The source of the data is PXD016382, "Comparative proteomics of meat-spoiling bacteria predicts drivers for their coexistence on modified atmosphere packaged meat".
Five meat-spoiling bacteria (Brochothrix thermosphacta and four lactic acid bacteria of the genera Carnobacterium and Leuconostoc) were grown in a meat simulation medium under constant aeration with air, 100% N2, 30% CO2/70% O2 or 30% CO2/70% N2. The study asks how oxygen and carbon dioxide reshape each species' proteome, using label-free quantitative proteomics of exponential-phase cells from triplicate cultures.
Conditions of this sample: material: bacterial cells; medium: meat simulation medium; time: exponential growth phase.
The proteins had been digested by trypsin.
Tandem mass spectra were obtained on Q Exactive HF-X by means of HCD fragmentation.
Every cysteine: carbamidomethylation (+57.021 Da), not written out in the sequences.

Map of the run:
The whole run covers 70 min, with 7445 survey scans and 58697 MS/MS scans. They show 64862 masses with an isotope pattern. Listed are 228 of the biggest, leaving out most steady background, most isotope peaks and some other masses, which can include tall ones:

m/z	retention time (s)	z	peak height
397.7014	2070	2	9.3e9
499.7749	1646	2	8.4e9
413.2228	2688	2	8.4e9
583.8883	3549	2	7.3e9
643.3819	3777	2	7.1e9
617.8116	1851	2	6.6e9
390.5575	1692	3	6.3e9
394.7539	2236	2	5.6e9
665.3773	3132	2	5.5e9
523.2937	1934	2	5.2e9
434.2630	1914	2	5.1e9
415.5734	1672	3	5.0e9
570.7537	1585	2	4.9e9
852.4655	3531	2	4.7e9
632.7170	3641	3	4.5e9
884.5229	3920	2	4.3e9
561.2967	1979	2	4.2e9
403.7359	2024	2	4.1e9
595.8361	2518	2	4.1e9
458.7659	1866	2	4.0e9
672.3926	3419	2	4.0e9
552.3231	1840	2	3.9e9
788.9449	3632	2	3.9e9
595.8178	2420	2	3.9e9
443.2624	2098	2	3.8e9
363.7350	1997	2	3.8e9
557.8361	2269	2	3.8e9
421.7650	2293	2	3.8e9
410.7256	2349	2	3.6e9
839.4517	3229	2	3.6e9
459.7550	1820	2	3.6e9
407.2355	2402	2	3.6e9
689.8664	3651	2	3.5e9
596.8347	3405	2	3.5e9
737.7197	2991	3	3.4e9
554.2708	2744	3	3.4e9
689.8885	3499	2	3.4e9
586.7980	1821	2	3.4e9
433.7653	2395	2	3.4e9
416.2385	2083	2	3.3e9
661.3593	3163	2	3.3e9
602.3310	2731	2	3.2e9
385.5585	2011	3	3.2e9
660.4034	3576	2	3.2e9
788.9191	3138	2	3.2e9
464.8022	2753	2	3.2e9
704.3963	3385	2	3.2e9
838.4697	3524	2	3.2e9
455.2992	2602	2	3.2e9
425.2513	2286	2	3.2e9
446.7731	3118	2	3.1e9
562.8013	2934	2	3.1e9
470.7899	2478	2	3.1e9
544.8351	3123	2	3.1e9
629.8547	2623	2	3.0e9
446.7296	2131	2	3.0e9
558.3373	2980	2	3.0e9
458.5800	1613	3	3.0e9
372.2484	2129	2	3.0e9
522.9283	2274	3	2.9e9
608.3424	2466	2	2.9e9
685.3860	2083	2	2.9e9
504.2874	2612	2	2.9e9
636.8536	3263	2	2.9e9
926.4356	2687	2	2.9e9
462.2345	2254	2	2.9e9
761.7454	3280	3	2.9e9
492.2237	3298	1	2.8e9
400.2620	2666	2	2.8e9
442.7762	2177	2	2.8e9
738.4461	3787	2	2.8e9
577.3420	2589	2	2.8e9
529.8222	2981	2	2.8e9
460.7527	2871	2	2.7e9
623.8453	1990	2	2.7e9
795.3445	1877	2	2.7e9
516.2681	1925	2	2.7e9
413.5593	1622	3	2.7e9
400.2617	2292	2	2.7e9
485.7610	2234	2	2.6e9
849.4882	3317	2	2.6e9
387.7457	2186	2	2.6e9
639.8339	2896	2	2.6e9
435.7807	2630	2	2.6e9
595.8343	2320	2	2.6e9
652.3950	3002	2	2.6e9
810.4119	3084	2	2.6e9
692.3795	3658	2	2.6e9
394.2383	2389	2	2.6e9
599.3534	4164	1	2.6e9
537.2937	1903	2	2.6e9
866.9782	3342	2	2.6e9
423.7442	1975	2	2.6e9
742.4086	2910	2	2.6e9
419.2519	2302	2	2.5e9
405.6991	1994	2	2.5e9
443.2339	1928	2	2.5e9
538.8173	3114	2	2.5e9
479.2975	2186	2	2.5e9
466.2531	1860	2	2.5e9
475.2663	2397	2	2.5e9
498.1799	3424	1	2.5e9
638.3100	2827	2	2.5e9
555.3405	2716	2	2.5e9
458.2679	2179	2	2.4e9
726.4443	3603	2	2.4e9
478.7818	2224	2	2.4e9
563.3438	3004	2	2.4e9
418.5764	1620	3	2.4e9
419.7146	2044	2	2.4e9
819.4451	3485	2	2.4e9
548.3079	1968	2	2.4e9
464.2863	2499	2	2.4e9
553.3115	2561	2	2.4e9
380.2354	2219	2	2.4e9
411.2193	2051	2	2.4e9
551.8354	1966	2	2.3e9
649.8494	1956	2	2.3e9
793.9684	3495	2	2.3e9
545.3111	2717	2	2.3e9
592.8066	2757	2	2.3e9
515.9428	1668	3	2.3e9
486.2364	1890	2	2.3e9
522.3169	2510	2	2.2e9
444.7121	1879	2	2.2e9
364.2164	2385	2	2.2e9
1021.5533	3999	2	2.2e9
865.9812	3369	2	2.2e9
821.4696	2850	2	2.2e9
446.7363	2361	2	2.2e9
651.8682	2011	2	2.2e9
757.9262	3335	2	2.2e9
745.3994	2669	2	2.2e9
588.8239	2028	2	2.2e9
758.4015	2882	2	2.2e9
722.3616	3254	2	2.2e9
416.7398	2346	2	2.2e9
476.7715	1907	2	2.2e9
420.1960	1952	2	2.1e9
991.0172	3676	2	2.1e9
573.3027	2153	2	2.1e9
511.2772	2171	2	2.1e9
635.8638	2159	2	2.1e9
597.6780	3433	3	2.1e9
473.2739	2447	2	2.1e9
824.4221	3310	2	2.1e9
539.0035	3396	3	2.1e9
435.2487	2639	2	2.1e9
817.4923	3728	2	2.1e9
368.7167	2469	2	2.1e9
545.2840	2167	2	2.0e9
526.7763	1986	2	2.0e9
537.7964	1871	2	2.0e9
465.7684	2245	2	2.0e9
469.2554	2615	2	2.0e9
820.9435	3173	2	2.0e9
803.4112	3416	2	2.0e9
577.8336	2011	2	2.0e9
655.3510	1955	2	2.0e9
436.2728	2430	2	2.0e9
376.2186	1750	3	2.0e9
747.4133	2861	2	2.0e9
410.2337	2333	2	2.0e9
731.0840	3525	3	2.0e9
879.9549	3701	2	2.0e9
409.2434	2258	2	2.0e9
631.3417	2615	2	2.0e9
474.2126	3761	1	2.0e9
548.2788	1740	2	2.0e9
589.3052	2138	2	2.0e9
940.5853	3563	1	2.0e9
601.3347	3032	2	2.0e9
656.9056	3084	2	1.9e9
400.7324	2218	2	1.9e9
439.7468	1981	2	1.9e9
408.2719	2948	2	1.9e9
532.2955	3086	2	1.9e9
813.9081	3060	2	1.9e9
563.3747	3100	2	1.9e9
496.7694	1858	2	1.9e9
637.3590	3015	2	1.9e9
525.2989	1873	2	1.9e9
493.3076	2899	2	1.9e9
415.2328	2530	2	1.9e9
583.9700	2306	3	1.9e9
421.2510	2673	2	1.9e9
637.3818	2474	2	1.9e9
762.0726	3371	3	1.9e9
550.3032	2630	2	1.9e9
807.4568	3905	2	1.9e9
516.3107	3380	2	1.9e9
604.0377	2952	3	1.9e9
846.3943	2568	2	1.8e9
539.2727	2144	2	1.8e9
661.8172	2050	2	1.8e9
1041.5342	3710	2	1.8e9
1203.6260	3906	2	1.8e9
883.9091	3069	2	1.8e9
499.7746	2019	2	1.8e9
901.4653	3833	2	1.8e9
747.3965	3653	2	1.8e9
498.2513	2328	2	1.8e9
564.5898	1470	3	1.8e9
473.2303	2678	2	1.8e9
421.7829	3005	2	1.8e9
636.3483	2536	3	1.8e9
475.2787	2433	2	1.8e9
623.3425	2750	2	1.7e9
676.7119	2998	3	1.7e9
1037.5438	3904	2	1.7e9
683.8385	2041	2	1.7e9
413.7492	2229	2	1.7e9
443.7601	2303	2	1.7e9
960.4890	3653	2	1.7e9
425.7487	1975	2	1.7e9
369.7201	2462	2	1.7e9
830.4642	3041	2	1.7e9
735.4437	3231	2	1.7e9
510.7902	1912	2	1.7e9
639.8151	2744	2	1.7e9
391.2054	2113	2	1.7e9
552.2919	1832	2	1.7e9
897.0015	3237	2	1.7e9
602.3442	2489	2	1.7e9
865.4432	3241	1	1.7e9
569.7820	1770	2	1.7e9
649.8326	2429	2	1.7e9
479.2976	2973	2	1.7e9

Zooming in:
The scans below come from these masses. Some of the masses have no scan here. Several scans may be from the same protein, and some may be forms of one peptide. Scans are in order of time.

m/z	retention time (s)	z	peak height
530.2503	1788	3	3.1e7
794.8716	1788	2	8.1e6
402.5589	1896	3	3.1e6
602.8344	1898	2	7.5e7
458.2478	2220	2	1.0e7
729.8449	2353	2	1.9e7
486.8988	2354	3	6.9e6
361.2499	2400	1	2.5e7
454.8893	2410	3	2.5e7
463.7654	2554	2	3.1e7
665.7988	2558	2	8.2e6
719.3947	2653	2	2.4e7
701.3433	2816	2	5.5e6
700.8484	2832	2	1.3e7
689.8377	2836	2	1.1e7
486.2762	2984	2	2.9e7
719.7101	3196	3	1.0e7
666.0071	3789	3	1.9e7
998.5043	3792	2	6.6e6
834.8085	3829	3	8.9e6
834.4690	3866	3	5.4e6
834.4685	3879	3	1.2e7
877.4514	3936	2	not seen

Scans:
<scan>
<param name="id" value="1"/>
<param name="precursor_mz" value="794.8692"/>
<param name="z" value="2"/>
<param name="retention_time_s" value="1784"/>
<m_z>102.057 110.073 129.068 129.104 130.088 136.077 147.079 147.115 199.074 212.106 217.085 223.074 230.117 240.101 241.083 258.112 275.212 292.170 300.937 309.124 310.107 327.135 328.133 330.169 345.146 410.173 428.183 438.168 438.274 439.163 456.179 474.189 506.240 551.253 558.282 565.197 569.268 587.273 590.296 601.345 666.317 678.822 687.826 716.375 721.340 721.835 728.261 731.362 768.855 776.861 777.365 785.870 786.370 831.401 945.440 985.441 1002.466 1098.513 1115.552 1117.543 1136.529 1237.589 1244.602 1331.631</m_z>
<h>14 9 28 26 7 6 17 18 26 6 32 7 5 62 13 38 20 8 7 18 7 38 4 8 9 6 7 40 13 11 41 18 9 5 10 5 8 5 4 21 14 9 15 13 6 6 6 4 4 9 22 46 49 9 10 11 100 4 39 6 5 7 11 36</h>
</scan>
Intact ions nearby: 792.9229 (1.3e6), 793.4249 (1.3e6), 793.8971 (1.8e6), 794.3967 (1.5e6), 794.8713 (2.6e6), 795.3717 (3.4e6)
Explained peaks: y1+ +K (147.115); y2+ +K (275.212); y3+ +Y (438.274); y4+ +Y (601.345); y5+ +D (716.375); y6+ +D (831.401); y7+ +N (945.440); y8+ +G (1002.466); y9+ +I (1115.552); y9++ (558.282); y10+ +E (1244.602); y11+ +S (1331.631); y11++ (666.317); b2+ +EQ (258.112); b3+ +S (345.146); b4+ +E (474.189); b5+ +I (587.273); y1-H2O+ (129.104); y1-NH3+ (130.088); y8-NH3+ (985.441); y9-NH3+ (1098.513); y12-H2O++ (721.340); y12-NH3++ (721.835); b2-H2O+ (240.101); b2-NH3+ (241.083); b3-H2O+ (327.135); b4-H2O+ (456.179); b5-H2O+ (569.268); a1+ (102.057); a2+ (230.117); precursor-H2O++ (785.870); precursor-NH3++ (786.370); int(SE-H2O) (199.074); int(SE) (217.085); int(YK) (292.170); int(SEI) (330.169); imm Y (136.077)
Interpretation: EQSEIGNDDYYKK
Assignment confidence: firm
Protein: Penicillin-binding protein 2 (CNY62_01915, A0A291C174)

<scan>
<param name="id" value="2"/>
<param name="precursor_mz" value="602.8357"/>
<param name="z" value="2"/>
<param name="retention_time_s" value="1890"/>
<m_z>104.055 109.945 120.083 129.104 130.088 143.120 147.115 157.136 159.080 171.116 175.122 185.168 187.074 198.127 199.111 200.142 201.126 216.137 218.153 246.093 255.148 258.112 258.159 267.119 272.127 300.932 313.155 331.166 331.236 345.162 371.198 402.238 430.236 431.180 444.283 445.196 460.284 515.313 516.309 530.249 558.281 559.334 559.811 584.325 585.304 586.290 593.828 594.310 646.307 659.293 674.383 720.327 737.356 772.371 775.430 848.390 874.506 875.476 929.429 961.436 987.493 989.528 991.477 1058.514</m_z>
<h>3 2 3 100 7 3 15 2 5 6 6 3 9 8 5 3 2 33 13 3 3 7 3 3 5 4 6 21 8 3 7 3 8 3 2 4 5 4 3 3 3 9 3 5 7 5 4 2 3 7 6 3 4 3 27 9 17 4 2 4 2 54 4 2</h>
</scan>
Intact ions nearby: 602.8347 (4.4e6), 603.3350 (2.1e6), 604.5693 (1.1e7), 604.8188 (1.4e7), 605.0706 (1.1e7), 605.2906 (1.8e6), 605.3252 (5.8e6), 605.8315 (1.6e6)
Explained peaks: y1+ +K (147.115); y2+ +A (218.153); y3+ +I (331.236); y4+ +E (460.284); y6+ +DV (674.383); y7+ +T (775.430); y8+ +V (874.506); y9+ +D (989.528); b2+ +SK (216.137); b3+ +D (331.166); b4+ +V (430.236); y1-H2O+ (129.104); y1-NH3+ (130.088); y2-H2O+ (200.142); y2-NH3+ (201.126); b2-H2O+ (198.127); b2-NH3+ (199.111); b3-H2O+ (313.155); a4+ (402.238); precursor-H2O++ (593.828); int(TDVE) (445.196)
Interpretation: SKDVTDVEIAK
Assignment confidence: firm
Protein: Penicillin-binding protein 2 (CNY62_01915, A0A291C174)

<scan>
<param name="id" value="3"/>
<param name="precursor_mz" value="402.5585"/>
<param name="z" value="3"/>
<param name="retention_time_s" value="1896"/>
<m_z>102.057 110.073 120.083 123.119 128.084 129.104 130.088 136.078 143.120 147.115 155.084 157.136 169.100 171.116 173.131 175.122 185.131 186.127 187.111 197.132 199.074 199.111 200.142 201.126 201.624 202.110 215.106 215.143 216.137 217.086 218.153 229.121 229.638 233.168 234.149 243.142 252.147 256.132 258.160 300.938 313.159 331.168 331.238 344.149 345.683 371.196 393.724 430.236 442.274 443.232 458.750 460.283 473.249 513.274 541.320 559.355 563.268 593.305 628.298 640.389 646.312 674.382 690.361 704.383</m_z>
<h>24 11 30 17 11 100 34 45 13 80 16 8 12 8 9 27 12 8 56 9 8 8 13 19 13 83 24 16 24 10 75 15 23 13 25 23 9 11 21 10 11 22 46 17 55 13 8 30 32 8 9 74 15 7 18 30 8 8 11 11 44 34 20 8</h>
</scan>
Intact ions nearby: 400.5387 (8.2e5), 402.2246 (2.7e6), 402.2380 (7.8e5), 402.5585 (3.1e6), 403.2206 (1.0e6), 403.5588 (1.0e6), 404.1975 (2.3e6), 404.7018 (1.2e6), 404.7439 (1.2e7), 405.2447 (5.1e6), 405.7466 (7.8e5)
Explained peaks: y1+ +K (147.115); y2+ +A (218.153); y3+ +I (331.238); y4+ +E (460.283); y5+ +V (559.355); y6+ +D (674.382); b2+ +SK (216.137); b3+ +D (331.168); b4+ +V (430.236); b6+ +TD (646.312); y1-H2O+ (129.104); y1-NH3+ (130.088); y2-H2O+ (200.142); y2-NH3+ (201.126); y4-H2O+ (442.274); b2-NH3+ (199.111); b3-H2O+ (313.159); b5-H2O+ (513.274); b6-H2O+ (628.298); int(DVE) (344.149); imm E (102.057)
Interpretation: SKDVTDVEIAK isolated at M+1
Assignment confidence: firm
Protein: Penicillin-binding protein 2 (CNY62_01915, A0A291C174)

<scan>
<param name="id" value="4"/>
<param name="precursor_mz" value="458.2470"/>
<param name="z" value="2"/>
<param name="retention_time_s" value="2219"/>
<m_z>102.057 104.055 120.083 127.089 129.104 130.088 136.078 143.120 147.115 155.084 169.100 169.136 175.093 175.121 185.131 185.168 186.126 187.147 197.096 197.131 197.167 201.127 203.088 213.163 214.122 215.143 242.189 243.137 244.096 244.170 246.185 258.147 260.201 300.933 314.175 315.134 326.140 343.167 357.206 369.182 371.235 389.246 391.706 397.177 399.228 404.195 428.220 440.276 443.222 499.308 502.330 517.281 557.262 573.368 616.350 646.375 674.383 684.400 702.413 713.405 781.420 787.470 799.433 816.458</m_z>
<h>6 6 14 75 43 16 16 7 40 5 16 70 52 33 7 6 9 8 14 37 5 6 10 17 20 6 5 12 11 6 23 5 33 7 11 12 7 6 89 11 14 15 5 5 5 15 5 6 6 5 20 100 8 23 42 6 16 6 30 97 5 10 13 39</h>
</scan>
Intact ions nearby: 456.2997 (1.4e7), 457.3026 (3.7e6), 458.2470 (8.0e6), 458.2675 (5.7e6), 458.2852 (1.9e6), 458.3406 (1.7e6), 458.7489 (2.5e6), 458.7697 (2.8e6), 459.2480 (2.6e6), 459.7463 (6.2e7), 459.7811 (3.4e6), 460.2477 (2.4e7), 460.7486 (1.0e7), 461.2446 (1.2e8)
Explained peaks: y1+ +R (175.121); y3+ +ND (404.195); y4+ +L (517.281); y5+ +V (616.350); y6+ +P (713.405); y6++ (357.206); b2+ +AM (203.088); a2+ (175.093); imm M (104.055)
Interpretation: AMPVLNDR
Assignment confidence: firm
Protein: RNA polymerase sigma factor SigB (sigB, A0A1D2KBV1)
Likely co-fragmented peptide: VNEALEIK, charge 2, m/z 458.27; its peaks: y1+ (147.115); b2+ (214.122); y2+ (260.201); b3+ (343.167); y3+ (389.246); y4+ (502.330); y5+ (573.368); y6+ (702.413); y7+ (816.458)

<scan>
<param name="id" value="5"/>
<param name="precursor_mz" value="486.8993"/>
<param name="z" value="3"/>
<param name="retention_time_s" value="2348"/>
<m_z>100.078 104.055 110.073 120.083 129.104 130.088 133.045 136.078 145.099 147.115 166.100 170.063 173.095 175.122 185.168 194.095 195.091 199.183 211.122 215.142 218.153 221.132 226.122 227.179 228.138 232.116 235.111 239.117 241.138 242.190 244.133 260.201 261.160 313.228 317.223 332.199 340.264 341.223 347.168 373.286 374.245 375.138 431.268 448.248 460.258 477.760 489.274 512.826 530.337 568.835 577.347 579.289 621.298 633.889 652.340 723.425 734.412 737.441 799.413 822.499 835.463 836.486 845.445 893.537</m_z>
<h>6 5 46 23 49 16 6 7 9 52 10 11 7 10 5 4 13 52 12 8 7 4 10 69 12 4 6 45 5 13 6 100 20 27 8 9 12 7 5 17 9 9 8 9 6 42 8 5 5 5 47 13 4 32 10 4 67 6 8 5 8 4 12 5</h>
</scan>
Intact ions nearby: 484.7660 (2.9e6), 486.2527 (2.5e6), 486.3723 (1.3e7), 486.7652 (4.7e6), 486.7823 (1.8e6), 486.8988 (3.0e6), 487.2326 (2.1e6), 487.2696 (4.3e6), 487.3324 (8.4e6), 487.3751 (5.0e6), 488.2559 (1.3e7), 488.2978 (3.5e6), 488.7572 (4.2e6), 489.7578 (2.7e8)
Explained peaks: y1+ +K (147.115); y2+ +A (218.153); y4+ +TE (448.248); y5+ +M (579.289); b5+ (621.298); y1-H2O+ (129.104); y1-NH3+ (130.088); imm M (104.055); imm F (120.083); imm C(cam) (133.045)
Interpretation: KTEFDCVMTEAK
Assignment confidence: good
Protein: Carbonic anhydrase (BTBSAS_10144, A0A1D2KNE6)

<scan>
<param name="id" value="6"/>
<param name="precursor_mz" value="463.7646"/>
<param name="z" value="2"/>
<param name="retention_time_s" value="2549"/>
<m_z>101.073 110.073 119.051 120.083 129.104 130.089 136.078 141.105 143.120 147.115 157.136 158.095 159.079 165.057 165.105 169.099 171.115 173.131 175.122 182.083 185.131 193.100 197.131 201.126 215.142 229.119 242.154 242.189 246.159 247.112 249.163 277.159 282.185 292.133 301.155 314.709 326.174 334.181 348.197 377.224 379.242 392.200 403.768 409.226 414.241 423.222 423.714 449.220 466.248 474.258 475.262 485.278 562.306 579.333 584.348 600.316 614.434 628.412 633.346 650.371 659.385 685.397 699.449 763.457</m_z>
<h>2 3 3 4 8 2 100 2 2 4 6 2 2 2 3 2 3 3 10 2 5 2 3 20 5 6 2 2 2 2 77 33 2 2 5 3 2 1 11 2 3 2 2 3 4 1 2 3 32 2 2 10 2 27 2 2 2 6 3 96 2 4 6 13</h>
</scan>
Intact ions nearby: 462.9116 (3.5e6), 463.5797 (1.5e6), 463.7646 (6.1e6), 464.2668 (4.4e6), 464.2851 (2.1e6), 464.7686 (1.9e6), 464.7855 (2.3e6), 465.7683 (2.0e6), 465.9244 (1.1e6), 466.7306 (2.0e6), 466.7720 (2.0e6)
Explained peaks: y1+ +R (175.122); y2+ +A (246.159); y3+ +Y (409.226); y4+ +G (466.248); y5+ +L (579.333); y6+ +A (650.371); y7+ +L (763.457); b2+ +YL (277.159); b3+ +A (348.197); y1-NH3+ (158.095); y3-NH3+ (392.200); y4-NH3+ (449.220); y5-NH3+ (562.306); y6-NH3+ (633.346); a2+ (249.163); int(LG-CO) (143.120); int(LA-CO) (157.136); int(LG) (171.115); int(LA) (185.131); int(ALG) (242.154); int(GYA) (292.133); int(LGY) (334.181); imm Y (136.078)
Interpretation: YLALGYAR
Assignment confidence: firm
Protein: Penicillin-binding protein 2 (CNY62_01915, A0A291C174)

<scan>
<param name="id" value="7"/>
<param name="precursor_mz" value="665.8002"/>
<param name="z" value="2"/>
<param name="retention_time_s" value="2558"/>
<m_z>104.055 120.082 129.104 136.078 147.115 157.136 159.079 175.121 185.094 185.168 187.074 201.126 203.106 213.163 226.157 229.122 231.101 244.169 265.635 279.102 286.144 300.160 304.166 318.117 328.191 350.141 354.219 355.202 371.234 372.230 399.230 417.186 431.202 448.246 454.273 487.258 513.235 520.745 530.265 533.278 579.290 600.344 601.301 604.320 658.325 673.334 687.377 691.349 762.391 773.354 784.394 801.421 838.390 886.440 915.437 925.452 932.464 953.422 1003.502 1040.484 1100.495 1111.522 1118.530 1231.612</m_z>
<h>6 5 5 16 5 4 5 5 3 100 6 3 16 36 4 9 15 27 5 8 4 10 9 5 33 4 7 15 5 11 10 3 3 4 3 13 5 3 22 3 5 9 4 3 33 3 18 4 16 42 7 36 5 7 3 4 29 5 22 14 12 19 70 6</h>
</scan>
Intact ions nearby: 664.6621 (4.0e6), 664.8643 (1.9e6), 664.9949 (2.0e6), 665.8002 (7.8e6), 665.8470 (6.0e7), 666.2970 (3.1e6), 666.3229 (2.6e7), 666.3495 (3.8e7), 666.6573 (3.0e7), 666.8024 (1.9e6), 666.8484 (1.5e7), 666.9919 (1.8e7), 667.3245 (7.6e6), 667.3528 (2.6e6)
Relative to scan 5, this peptide measures about 128.09 Da lighter. Recurring here: that scan's y1+, y4+ and y5+.
Explained peaks: y1+ +K (147.115); y4+ +TEA (448.246); y5+ +M (579.290); y7+ +CV (838.390); y8+ +D (953.422); y9+ +F (1100.495); b2+ +TE (231.101); y1-H2O+ (129.104); y2-NH3+ (201.126); a2+ (203.106); imm M (104.055); imm F (120.082)
Interpretation: TEFDCVMTEAK
Assignment confidence: good
Protein: Carbonic anhydrase (BTBSAS_10144, A0A1D2KNE6)
Likely co-fragmented peptide: KGFAEASAYDAIDGAPEER, charge 3, m/z 666.32; its peaks: y1+ (175.121); y2+ (304.166); y4+ (530.265); b5+ (533.278); y5+ (601.301); b6+ (604.320); y6+ (658.325); b7+ (691.349); b8+ (762.391); y7+ (773.354); y8+ (886.440); b9+ (925.452); b10+ (1040.484); b11+ (1111.522)

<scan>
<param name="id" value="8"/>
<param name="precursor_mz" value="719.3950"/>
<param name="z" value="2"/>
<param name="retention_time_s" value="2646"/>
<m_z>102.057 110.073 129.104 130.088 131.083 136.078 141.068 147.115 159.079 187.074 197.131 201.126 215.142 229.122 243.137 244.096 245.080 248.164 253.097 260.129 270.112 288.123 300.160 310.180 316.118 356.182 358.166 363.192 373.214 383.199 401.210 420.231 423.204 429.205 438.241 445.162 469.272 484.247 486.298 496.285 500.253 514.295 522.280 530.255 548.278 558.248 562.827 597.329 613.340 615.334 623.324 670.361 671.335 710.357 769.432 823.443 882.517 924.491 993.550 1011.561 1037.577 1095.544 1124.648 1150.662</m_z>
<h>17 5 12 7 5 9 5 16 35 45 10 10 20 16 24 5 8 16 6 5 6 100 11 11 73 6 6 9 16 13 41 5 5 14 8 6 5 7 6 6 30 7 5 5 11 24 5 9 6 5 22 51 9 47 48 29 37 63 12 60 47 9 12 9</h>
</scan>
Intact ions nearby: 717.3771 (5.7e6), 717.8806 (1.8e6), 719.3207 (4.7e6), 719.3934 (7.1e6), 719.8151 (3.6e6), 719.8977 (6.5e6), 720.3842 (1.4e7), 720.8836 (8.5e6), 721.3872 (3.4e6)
Explained peaks: y1+ +K (147.115); y2+ +Y (310.180); y3+ +Q (438.241); y5+ +GQ (623.324); y6+ +S (710.357); y7+ +L (823.443); y8+ +T (924.491); y9+ +L (1037.577); y10+ +I (1150.662); b2+ +TG (159.079); b3+ +E (288.123); b4+ +I (401.210); b5+ +L (514.295); y1-H2O+ (129.104); y1-NH3+ (130.088); y3-H2O+ (420.231); b2-H2O+ (141.068); b3-H2O+ (270.112); b4-H2O+ (383.199); b5-H2O+ (496.285); b6-H2O+ (597.329); a2+ (131.083); a3+ (260.129); a4+ (373.214); a5+ (486.298); int(GE) (187.074); int(LT-H2O) (197.131); int(LS) (201.126); int(LT) (215.142); int(EI) (243.137); int(GEI) (300.160); imm E (102.057); imm Y (136.078)
Interpretation: TGEILTLSGQQYK
Assignment confidence: firm
Protein: Penicillin-binding protein 2 (CNY62_01915, A0A291C174)

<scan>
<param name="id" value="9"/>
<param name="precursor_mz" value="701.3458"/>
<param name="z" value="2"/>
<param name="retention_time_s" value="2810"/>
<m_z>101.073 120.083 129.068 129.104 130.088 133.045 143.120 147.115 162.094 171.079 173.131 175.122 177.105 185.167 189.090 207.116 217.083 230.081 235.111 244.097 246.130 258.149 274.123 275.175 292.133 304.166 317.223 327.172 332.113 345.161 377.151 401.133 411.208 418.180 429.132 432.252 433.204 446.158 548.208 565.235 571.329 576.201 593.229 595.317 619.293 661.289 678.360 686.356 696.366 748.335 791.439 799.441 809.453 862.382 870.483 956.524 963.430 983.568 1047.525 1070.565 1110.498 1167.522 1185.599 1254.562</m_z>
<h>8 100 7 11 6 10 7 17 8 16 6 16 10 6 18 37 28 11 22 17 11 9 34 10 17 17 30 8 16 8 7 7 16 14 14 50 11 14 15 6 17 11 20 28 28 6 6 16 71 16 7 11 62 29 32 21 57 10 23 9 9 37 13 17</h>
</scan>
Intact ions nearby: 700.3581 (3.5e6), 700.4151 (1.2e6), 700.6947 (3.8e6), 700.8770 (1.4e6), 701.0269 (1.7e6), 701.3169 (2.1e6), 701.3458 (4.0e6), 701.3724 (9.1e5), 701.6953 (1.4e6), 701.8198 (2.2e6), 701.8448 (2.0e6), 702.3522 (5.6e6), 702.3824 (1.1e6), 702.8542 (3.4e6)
Explained peaks: y1+ +K (147.115); y3+ +GL (317.223); y4+ +N[+0.9840] (432.252); y5+ +Y (595.317); y6+ +T (696.366); y7+ +I (809.453); y8+ +F (956.524); y9+ +N (1070.565); y10+ +D (1185.599); b2+ +TD (217.083); b3+ +D (332.113); b4+ +N (446.158); b5+ +F (593.229); y1-H2O+ (129.104); y1-NH3+ (130.088); y6-H2O+ (678.360); y7-H2O+ (791.439); b4-NH3+ (429.132); b5-NH3+ (576.201); a2+ (189.090); a5+ (565.235); int(DN) (230.081); int(DNF) (377.151); imm F (120.083)
Interpretation: TDDNFITYN[+0.9840]GLK
Assignment confidence: good
Protein: Carbonic anhydrase (BTBSAS_10144, A0A1D2KNE6)

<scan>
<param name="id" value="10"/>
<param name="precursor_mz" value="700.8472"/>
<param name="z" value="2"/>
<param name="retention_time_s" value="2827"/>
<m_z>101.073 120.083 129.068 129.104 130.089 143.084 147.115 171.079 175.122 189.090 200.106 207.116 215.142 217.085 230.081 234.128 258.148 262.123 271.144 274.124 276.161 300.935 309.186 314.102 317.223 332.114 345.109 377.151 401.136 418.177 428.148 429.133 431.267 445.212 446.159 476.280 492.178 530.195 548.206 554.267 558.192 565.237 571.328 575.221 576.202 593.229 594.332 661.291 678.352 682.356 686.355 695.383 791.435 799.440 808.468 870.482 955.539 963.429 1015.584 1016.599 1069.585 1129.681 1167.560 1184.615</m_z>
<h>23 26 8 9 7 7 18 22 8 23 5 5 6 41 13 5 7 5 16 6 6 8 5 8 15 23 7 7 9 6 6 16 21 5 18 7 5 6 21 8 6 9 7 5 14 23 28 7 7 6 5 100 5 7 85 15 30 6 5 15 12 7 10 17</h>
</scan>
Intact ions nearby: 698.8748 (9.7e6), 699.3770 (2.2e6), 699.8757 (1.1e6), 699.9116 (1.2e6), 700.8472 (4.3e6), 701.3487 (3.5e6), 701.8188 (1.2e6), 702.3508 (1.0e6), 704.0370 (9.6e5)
Relative to scan 9, this peptide measures about 1.00 Da lighter. Shared peaks include that scan's b2+, b3+, b4+, b5+, y1+ and y3+. Shifted by that mass: scan 9's y5+ to 594.332, y6+ to 695.383, y7+ to 808.468, y8+ to 955.539, y9+ to 1069.585.
Explained peaks: y1+ +K (147.115); y3+ +GL (317.223); y4+ +N (431.267); y5+ +Y (594.332); y6+ +T (695.383); y7+ +I (808.468); y8+ +F (955.539); y9+ +N (1069.585); y10+ +D (1184.615); b2+ +TD (217.085); b3+ +D (332.114); b4+ +N (446.159); b5+ +F (593.229); y1-H2O+ (129.104); y1-NH3+ (130.089); y6-NH3+ (678.352); y7-NH3+ (791.435); b3-H2O+ (314.102); b4-H2O+ (428.148); b4-NH3+ (429.133); b5-H2O+ (575.221); b5-NH3+ (576.202); a2+ (189.090); a5+ (565.237); int(IT) (215.142); int(DN) (230.081); int(NF-CO) (234.128); int(NF) (262.123); int(DDN) (345.109); int(DNF) (377.151); int(DDNF) (492.178); imm F (120.083)
Interpretation: TDDNFITYNGLK
Assignment confidence: firm
Protein: Carbonic anhydrase (BTBSAS_10144, A0A1D2KNE6)
Likely co-fragmented peptide: SGICIAIDGPAAAGK, charge 2, m/z 700.87; its peaks: b3+ (258.148); y7+ (571.328); y8+ (686.355); y9+ (799.440); y10+ (870.482)

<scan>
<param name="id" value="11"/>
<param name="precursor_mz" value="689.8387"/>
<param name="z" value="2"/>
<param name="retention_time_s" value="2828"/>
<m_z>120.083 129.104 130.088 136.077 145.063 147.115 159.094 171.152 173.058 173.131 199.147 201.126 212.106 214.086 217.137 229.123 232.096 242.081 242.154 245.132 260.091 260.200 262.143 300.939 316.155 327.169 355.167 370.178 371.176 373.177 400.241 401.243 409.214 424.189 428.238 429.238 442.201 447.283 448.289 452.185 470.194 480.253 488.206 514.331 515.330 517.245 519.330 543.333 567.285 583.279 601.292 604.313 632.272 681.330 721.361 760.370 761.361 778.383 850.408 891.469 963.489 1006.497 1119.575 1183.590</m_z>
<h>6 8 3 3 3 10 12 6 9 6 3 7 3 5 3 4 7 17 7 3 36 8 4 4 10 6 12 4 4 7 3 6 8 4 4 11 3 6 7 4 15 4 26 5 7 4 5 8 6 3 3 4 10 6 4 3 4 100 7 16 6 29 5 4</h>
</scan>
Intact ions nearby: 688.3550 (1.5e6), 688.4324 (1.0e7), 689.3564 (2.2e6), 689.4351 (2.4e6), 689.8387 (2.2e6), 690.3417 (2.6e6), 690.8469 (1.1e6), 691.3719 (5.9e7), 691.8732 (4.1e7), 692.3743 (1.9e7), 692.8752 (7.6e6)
Explained peaks: y1+ +K (147.115); y2+ +D (262.143); y3+ +F (409.214); y4+ +A (480.253); y5+ +S (567.285); y6+ +N (681.330); y7+ +P (778.383); y8+ +I (891.469); y9+ +D (1006.497); y10+ +L (1119.575); b2+ +DG (173.058); b3+ +S (260.091); b4+ +L (373.177); b5+ +D (488.206); b6+ +I (601.292); y1-H2O+ (129.104); y1-NH3+ (130.088); y7-H2O+ (760.370); y7-NH3+ (761.361); b3-H2O+ (242.081); b4-H2O+ (355.167); b5-H2O+ (470.194); b6-H2O+ (583.279); a2+ (145.063); a3+ (232.096); int(SL-CO) (173.131); int(SL) (201.126); int(PN) (212.106); int(LD) (229.123); int(SLD) (316.155); int(PNSA) (370.178); int(SLDI) (429.238); int(PNSAF) (517.245); int(PNSAFD) (632.272); imm F (120.083)
Interpretation: DGSLDIPNSAFDK
Assignment confidence: firm
Protein: Penicillin-binding protein 2 (CNY62_01915, A0A291C174)

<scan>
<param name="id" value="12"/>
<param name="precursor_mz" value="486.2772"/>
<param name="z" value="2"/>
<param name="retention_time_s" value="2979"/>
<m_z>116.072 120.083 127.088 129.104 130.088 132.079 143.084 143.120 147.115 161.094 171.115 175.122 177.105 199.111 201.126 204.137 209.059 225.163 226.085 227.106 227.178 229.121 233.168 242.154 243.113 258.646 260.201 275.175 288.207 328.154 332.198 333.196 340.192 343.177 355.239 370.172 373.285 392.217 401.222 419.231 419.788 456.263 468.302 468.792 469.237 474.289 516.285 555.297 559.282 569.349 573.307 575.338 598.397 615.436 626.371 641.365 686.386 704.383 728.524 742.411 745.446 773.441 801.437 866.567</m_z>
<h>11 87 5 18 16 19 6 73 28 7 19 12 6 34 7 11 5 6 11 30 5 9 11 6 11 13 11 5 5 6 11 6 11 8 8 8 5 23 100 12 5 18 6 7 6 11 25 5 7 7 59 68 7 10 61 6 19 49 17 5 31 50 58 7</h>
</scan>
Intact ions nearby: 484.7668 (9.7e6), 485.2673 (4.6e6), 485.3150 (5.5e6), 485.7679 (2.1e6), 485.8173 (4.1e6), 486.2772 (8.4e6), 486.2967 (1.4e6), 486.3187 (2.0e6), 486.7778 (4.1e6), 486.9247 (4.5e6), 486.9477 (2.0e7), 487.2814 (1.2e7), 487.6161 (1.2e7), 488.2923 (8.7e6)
Explained peaks: y1+ +R (175.122); y2+ +L (288.207); y3+ +W (474.289); y4+ +T (575.338); y5+ +E (704.383); y6+ +P (801.437); y6++ (401.222); b2+ +GL (171.115); y6-H2O++ (392.217); a2+ (143.120); int(PET) (328.154); int(LPE) (340.192)
Interpretation: GLPETWLR
Assignment confidence: good
Protein: Carbonic anhydrase (BTBSAS_10144, A0A1D2KNE6)
Likely co-fragmented peptide: RGEILGFLGPSGAGK, charge 3, m/z 486.95; its peaks: y1+ (147.115); y2+ (204.137); y3+ (275.175); y4+ (332.198); b3+ (343.177); y5+ (419.231); b4+ (456.263); y6+ (516.285); b5+ (569.349); y7+ (573.307); b6+ (626.371); b7+ (773.441)

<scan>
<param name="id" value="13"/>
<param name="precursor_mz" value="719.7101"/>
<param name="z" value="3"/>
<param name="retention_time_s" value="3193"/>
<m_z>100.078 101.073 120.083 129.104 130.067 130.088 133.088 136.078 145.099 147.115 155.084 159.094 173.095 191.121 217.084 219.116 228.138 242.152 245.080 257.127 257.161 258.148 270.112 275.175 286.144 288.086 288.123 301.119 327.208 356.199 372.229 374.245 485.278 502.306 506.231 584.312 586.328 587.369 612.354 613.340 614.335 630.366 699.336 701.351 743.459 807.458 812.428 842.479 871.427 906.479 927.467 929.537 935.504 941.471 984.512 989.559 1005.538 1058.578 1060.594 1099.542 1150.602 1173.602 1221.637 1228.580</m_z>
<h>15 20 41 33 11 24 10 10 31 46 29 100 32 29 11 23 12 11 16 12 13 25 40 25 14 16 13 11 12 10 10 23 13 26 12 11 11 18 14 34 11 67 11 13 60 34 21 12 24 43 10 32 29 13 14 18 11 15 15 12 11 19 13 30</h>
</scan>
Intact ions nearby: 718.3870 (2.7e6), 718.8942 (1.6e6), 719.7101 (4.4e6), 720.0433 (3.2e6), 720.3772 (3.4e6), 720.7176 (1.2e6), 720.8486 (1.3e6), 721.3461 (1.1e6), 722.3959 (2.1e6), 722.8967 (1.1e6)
Explained peaks: y1+ +K (147.115); y2+ +Q (275.175); y3+ +V (374.245); y4+ +Q (502.306); y5+ +Q (630.366); y6++ +I (372.229); y7+ +W (929.537); y8+ +E (1058.578); y9+ +D (1173.602); y15++ (935.504); b2+ +AT (173.095); b3+ +D (288.123); b8+ (871.427); b9+ +I (984.512); b10+ +D (1099.542); b11+ +E (1228.580); y1-H2O+ (129.104); y1-NH3+ (130.088); y2-NH3+ (258.148); y4-NH3+ (485.278); y5-NH3+ (613.340); b2-H2O+ (155.084); b3-H2O+ (270.112); a2+ (145.099); int(TD) (217.084); int(QV) (228.138); int(QI) (242.152); int(DE) (245.080); int(QQ) (257.127); int(PTK) (327.208); int(QQV) (356.199); int(PTKEQ) (584.312); imm Q (101.073); imm W (159.094)
Interpretation: ATDPTKEQIDEWIQQVQK
Assignment confidence: firm
Protein: RNA polymerase sigma factor SigB (sigB, A0A1D2KBV1)

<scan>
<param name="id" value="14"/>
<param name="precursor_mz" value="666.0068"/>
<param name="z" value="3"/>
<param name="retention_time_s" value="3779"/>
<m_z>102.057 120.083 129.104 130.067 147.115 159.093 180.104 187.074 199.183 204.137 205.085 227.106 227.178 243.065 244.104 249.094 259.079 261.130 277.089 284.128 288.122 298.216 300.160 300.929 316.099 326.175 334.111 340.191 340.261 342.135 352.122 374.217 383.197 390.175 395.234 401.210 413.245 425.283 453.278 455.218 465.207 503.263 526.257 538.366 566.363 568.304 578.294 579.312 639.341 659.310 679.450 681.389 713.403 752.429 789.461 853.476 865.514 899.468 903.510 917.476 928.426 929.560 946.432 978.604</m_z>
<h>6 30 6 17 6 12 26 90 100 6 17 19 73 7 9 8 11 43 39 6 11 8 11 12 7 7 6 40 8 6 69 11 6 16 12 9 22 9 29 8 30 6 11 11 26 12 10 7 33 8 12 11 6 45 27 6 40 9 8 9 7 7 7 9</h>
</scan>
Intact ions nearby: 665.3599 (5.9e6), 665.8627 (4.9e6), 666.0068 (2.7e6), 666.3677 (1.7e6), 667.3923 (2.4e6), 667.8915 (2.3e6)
Explained peaks: y1+ +K (147.115); y2+ +G (204.137); y7+ (789.461); y7++ (395.234); y8+ +N (903.510); b7+ (659.310); b9+ +WT (946.432); y1-H2O+ (129.104); b2-NH3+ (227.106); b3-NH3+ (284.128); b9-H2O+ (928.426); b9-NH3++ (465.207); imm E (102.057); imm F (120.083); imm W (159.093)
Interpretation: DKGETGAWTFNPIDFLGK
Assignment confidence: good
Protein: Carbonic anhydrase (BTBSAS_10144, A0A1D2KNE6)
Likely co-fragmented peptide: LLADPELLLM[+15.9949]EG, charge 2, m/z 665.36; its peaks: y2+ (205.085); b2+ (227.178); b3+ (298.216); y3+ (352.122); b4+ (413.245); y5+ (578.294); b6+ (639.341); b7+ (752.429); b8+ (865.514); y8+ (917.476); b9+ (978.604)

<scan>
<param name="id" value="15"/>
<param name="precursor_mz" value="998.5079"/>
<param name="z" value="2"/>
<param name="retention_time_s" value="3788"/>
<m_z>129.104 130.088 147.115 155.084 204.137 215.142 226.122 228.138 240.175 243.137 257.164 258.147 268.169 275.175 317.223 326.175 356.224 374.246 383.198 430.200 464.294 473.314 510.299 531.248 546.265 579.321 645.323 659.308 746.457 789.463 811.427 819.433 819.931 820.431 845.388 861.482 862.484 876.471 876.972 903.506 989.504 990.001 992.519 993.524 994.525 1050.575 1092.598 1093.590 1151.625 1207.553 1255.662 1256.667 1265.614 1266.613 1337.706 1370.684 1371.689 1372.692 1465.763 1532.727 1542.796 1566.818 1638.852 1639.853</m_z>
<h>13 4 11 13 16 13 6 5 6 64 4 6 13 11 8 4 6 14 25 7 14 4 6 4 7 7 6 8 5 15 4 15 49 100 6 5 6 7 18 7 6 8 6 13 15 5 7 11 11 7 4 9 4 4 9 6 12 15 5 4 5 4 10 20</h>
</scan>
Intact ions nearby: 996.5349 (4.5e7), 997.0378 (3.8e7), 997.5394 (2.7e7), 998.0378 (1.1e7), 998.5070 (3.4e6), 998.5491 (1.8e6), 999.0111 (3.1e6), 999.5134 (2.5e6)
Same neutral mass as scan 14, in a different charge state and at about the same time. Shared peaks include that scan's b7+, y1+, y2+, y7+ and y8+.
Explained peaks: y1+ +K (147.115); y2+ +G (204.137); y3+ +L (317.223); y4+ +F (464.294); y5+ +D (579.321); y7+ +PI (789.463); y8+ +N (903.506); y9+ +F (1050.575); y10+ +T (1151.625); y11+ +W (1337.706); y13+ +GA (1465.763); y14+ +T (1566.818); b4+ (430.200); b5+ +T (531.248); b7+ +GA (659.308); b8+ +W (845.388); b11+ +TFN (1207.553); b14+ +PID (1532.727); y1-H2O+ (129.104); y1-NH3+ (130.088); b2-H2O+ (226.122); precursor-H2O++ (989.504); precursor-NH3++ (990.001); int(PID) (326.175)
Interpretation: DKGETGAWTFNPIDFLGK
Assignment confidence: firm
Protein: Carbonic anhydrase (BTBSAS_10144, A0A1D2KNE6)

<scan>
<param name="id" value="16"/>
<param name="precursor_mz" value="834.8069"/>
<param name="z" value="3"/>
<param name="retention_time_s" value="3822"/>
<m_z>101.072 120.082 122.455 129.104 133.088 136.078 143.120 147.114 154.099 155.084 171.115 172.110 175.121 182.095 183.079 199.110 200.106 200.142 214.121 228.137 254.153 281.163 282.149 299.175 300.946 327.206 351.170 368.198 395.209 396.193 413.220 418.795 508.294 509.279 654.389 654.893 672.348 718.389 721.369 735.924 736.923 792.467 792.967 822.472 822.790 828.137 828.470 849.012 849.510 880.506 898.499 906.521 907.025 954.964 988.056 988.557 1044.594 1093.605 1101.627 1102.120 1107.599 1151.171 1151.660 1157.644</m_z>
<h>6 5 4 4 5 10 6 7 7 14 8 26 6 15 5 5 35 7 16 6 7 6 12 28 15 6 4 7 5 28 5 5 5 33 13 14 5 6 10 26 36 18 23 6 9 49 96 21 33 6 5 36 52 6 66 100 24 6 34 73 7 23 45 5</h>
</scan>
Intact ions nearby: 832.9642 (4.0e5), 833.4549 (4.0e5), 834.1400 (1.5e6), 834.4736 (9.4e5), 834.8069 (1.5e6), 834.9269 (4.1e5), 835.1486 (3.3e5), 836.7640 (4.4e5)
Explained peaks: y1+ +R (175.121); y8+ (880.506); y12++ (654.389); y13++ +Y (735.924); y14++ +L (792.467); y15++ +L (849.012); y16++ +D (906.521); y17++ +Y (988.056); y18++ +L (1044.594); y19++ +N (1101.627); b2+ +QA (200.106); b3+ +V (299.175); b4+ +N (413.220); b2-H2O+ (182.095); b2-NH3+ (183.079); b3-H2O+ (281.163); b3-NH3+ (282.149); b4-H2O+ (395.209); b4-NH3+ (396.193); b5-H2O+ (508.294); b5-NH3+ (509.279); b6-NH3+ (672.348); a1+ (101.072); a2+ (172.110); precursor-H2O+++ (828.137); precursor-NH3+++ (828.470); int(AV-CO) (143.120); int(AV) (171.115); int(NL-CO) (200.142); int(VN) (214.121); int(NL) (228.137); int(VNL) (327.206); imm Y (136.078); y12++ 13C (654.893); y14++ 13C (792.967); y15++ 13C (849.510); y16++ 13C (907.025); y17++ 13C (988.557); y19++ 13C (1102.120)
Interpretation: QAVNLYDLLYGTIRPVQPLNGR isolated at M+2
Assignment confidence: firm
Protein: Carbonic anhydrase (BTBSAS_10144, A0A1D2KNE6)

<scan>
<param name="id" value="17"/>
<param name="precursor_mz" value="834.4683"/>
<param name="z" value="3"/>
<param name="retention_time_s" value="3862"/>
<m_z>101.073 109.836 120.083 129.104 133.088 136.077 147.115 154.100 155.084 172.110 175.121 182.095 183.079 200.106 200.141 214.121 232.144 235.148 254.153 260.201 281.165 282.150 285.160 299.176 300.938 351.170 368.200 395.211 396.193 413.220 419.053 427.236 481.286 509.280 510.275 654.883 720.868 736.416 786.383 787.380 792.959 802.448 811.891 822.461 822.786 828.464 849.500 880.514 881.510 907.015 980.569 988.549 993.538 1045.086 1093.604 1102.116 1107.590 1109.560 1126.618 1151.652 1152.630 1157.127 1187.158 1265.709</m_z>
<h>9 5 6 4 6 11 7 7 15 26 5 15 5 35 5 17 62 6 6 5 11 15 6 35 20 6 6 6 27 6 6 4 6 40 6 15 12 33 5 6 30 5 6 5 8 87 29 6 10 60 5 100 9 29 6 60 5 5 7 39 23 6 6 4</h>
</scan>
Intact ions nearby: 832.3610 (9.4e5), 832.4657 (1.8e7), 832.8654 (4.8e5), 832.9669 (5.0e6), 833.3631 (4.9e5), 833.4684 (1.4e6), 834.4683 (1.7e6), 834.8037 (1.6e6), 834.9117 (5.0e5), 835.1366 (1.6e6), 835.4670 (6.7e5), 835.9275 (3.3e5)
Explained peaks: y1+ +R (175.121); y2+ +G (232.144); y12++ (654.883); y13++ +Y (736.416); y14++ +L (792.959); y15++ +L (849.500); y16++ +D (907.015); y17++ +Y (988.549); y18++ +L (1045.086); y19++ +N (1102.116); y20++ +V (1151.652); y21++ +A (1187.158); b2+ +QA (200.106); b3+ +V (299.176); b4+ +N (413.220); y19-NH3++ (1093.604); b2-H2O+ (182.095); b2-NH3+ (183.079); b3-H2O+ (281.165); b3-NH3+ (282.150); b4-H2O+ (395.211); b4-NH3+ (396.193); b5-NH3+ (509.280); b7-H2O+ (786.383); b7-NH3+ (787.380); b20-H2O++ (1126.618); a1+ (101.073); a2+ (172.110); precursor-H2O+++ (828.464); int(VN) (214.121); int(AVN) (285.160); imm Y (136.077)
Interpretation: QAVNLYDLLYGTIRPVQPLN[+0.9840]GR
Assignment confidence: good
Protein: Carbonic anhydrase (BTBSAS_10144, A0A1D2KNE6)

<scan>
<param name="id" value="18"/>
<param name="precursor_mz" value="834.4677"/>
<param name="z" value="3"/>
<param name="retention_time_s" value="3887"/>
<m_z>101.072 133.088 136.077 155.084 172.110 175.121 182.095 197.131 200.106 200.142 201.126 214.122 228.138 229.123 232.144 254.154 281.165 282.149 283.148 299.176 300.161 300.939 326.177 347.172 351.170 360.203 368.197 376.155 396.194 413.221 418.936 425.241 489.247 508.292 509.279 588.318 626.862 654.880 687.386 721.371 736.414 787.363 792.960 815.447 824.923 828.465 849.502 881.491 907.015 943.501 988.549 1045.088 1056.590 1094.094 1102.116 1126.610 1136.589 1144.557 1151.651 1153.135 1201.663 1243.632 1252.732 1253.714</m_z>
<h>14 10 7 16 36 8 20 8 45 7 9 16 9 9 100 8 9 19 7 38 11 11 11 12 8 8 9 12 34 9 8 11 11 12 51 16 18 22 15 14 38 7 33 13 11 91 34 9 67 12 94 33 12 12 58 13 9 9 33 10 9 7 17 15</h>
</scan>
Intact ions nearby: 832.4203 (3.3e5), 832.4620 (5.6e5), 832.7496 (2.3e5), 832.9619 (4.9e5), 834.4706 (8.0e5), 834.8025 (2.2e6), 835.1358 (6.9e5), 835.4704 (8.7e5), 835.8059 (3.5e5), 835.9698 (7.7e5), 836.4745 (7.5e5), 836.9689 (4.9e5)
Same precursor as scan 17 and at about the same time. The peaks in common include scan 17's y13++, y14++, y15++, y16++, y17++, y18++, y19++ and y20++.
Explained peaks: y1+ +R (175.121); y2+ +G (232.144); y3+ +N[+0.9840] (347.172); y8+ (881.491); y12++ (654.880); y13++ +Y (736.414); y14++ +L (792.960); y15++ +L (849.502); y16++ +D (907.015); y17++ +Y (988.549); y18++ +L (1045.088); y19++ +N (1102.116); y20++ +V (1151.651); b2+ +QA (200.106); b3+ +V (299.176); b4+ +N (413.221); b2-H2O+ (182.095); b3-H2O+ (281.165); b3-NH3+ (282.149); b4-NH3+ (396.194); b5-H2O+ (508.292); b5-NH3+ (509.279); a1+ (101.072); a2+ (172.110); precursor-H2O+++ (828.465); int(PV) (197.131); int(NL-CO) (200.142); int(DL-CO) (201.126); int(VN) (214.122); int(NL) (228.138); int(DL) (229.123); int(PLN[+0.9840]) (326.177); imm Y (136.077)
Interpretation: QAVNLYDLLYGTIRPVQPLN[+0.9840]GR
Assignment confidence: firm
Protein: Carbonic anhydrase (BTBSAS_10144, A0A1D2KNE6)

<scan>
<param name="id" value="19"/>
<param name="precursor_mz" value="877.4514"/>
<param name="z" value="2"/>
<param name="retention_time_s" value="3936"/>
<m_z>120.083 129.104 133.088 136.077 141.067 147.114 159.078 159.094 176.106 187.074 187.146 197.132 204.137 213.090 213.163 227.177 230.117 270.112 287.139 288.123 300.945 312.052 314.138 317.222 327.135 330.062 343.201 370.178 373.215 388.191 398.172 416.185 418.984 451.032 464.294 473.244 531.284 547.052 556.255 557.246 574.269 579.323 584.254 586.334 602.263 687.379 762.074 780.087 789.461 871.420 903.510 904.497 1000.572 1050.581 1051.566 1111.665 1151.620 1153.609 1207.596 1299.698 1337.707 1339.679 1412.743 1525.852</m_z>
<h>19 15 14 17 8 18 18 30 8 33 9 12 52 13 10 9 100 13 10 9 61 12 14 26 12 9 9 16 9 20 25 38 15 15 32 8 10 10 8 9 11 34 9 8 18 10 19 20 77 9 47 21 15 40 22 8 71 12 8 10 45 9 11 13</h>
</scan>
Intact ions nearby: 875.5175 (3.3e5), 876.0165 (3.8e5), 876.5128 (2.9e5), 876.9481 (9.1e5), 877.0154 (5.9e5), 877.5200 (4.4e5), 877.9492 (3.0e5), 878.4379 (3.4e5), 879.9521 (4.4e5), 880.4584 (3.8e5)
Explained peaks: y1+ +K (147.114); y2+ +G (204.137); y3+ +L (317.222); y4+ +F (464.294); y5+ +D (579.323); y7+ +PI (789.461); y8+ +N (903.510); y9+ +F (1050.581); y10+ +T (1151.620); y11+ +W (1337.707); b2+ +GE (187.074); b3+ +T (288.123); b5+ +GA (416.185); b6+ +W (602.263); y1-H2O+ (129.104); b3-H2O+ (270.112); b4-H2O+ (327.135); b5-H2O+ (398.172); b6-H2O+ (584.254); a2+ (159.078); a5+ (388.191); a6+ (574.269); int(TGA) (230.117); int(PIDF) (473.244); int(PIDFL) (586.334); imm F (120.083); imm W (159.094)
Interpretation: GETGAWTFNPIDFLGK isolated at M+1
Assignment confidence: firm
Protein: Carbonic anhydrase (BTBSAS_10144, A0A1D2KNE6)

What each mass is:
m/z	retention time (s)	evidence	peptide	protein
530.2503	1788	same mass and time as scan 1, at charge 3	EQSEIGNDDYYKK	Penicillin-binding protein 2 (A0A291C174)
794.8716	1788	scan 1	EQSEIGNDDYYKK	Penicillin-binding protein 2 (A0A291C174)
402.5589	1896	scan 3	SKDVTDVEIAK isolated at M+1	Penicillin-binding protein 2 (A0A291C174)
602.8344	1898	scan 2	SKDVTDVEIAK	Penicillin-binding protein 2 (A0A291C174)
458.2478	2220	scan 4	AMPVLNDR	sigB
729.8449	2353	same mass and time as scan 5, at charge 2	KTEFDCVMTEAK	Carbonic anhydrase (A0A1D2KNE6)
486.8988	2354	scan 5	KTEFDCVMTEAK	Carbonic anhydrase (A0A1D2KNE6)
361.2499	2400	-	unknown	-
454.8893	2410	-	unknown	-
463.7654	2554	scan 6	YLALGYAR	Penicillin-binding protein 2 (A0A291C174)
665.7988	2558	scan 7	TEFDCVMTEAK	Carbonic anhydrase (A0A1D2KNE6)
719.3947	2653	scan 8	TGEILTLSGQQYK	Penicillin-binding protein 2 (A0A291C174)
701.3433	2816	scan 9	TDDNFITYN[+0.9840]GLK	Carbonic anhydrase (A0A1D2KNE6)
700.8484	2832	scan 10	TDDNFITYNGLK	Carbonic anhydrase (A0A1D2KNE6)
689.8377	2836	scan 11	DGSLDIPNSAFDK	Penicillin-binding protein 2 (A0A291C174)
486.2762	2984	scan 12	GLPETWLR	Carbonic anhydrase (A0A1D2KNE6)
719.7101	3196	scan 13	ATDPTKEQIDEWIQQVQK	sigB
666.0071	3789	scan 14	DKGETGAWTFNPIDFLGK	Carbonic anhydrase (A0A1D2KNE6)
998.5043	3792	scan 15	DKGETGAWTFNPIDFLGK	Carbonic anhydrase (A0A1D2KNE6)
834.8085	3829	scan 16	QAVNLYDLLYGTIRPVQPLNGR isolated at M+2	Carbonic anhydrase (A0A1D2KNE6)
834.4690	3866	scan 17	QAVNLYDLLYGTIRPVQPLN[+0.9840]GR	Carbonic anhydrase (A0A1D2KNE6)
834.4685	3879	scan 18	QAVNLYDLLYGTIRPVQPLN[+0.9840]GR	Carbonic anhydrase (A0A1D2KNE6)
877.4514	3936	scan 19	GETGAWTFNPIDFLGK isolated at M+1	Carbonic anhydrase (A0A1D2KNE6)

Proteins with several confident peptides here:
- Scans 1, 2, 3, 6, 8 and 11: 5 peptides of Penicillin-binding protein 2 (CNY62_01915, A0A291C174). These scans cover residues 141-153, 193-203, 252-259, 352-364 and 459-471 of its 708 residues.
- Scans 4 and 13: 2 peptides of RNA polymerase sigma factor SigB (sigB, A0A1D2KBV1). These scans cover residues 7-24 and 203-210 of its 261 residues.
- Scans 5, 7, 9, 10, 12, 14, 15, 16, 17, 18 and 19: 7 peptides of Carbonic anhydrase (BTBSAS_10144, A0A1D2KNE6). These scans cover residues 62-73, 81-92, 147-154, 157-174 and 210-231 of its 236 residues.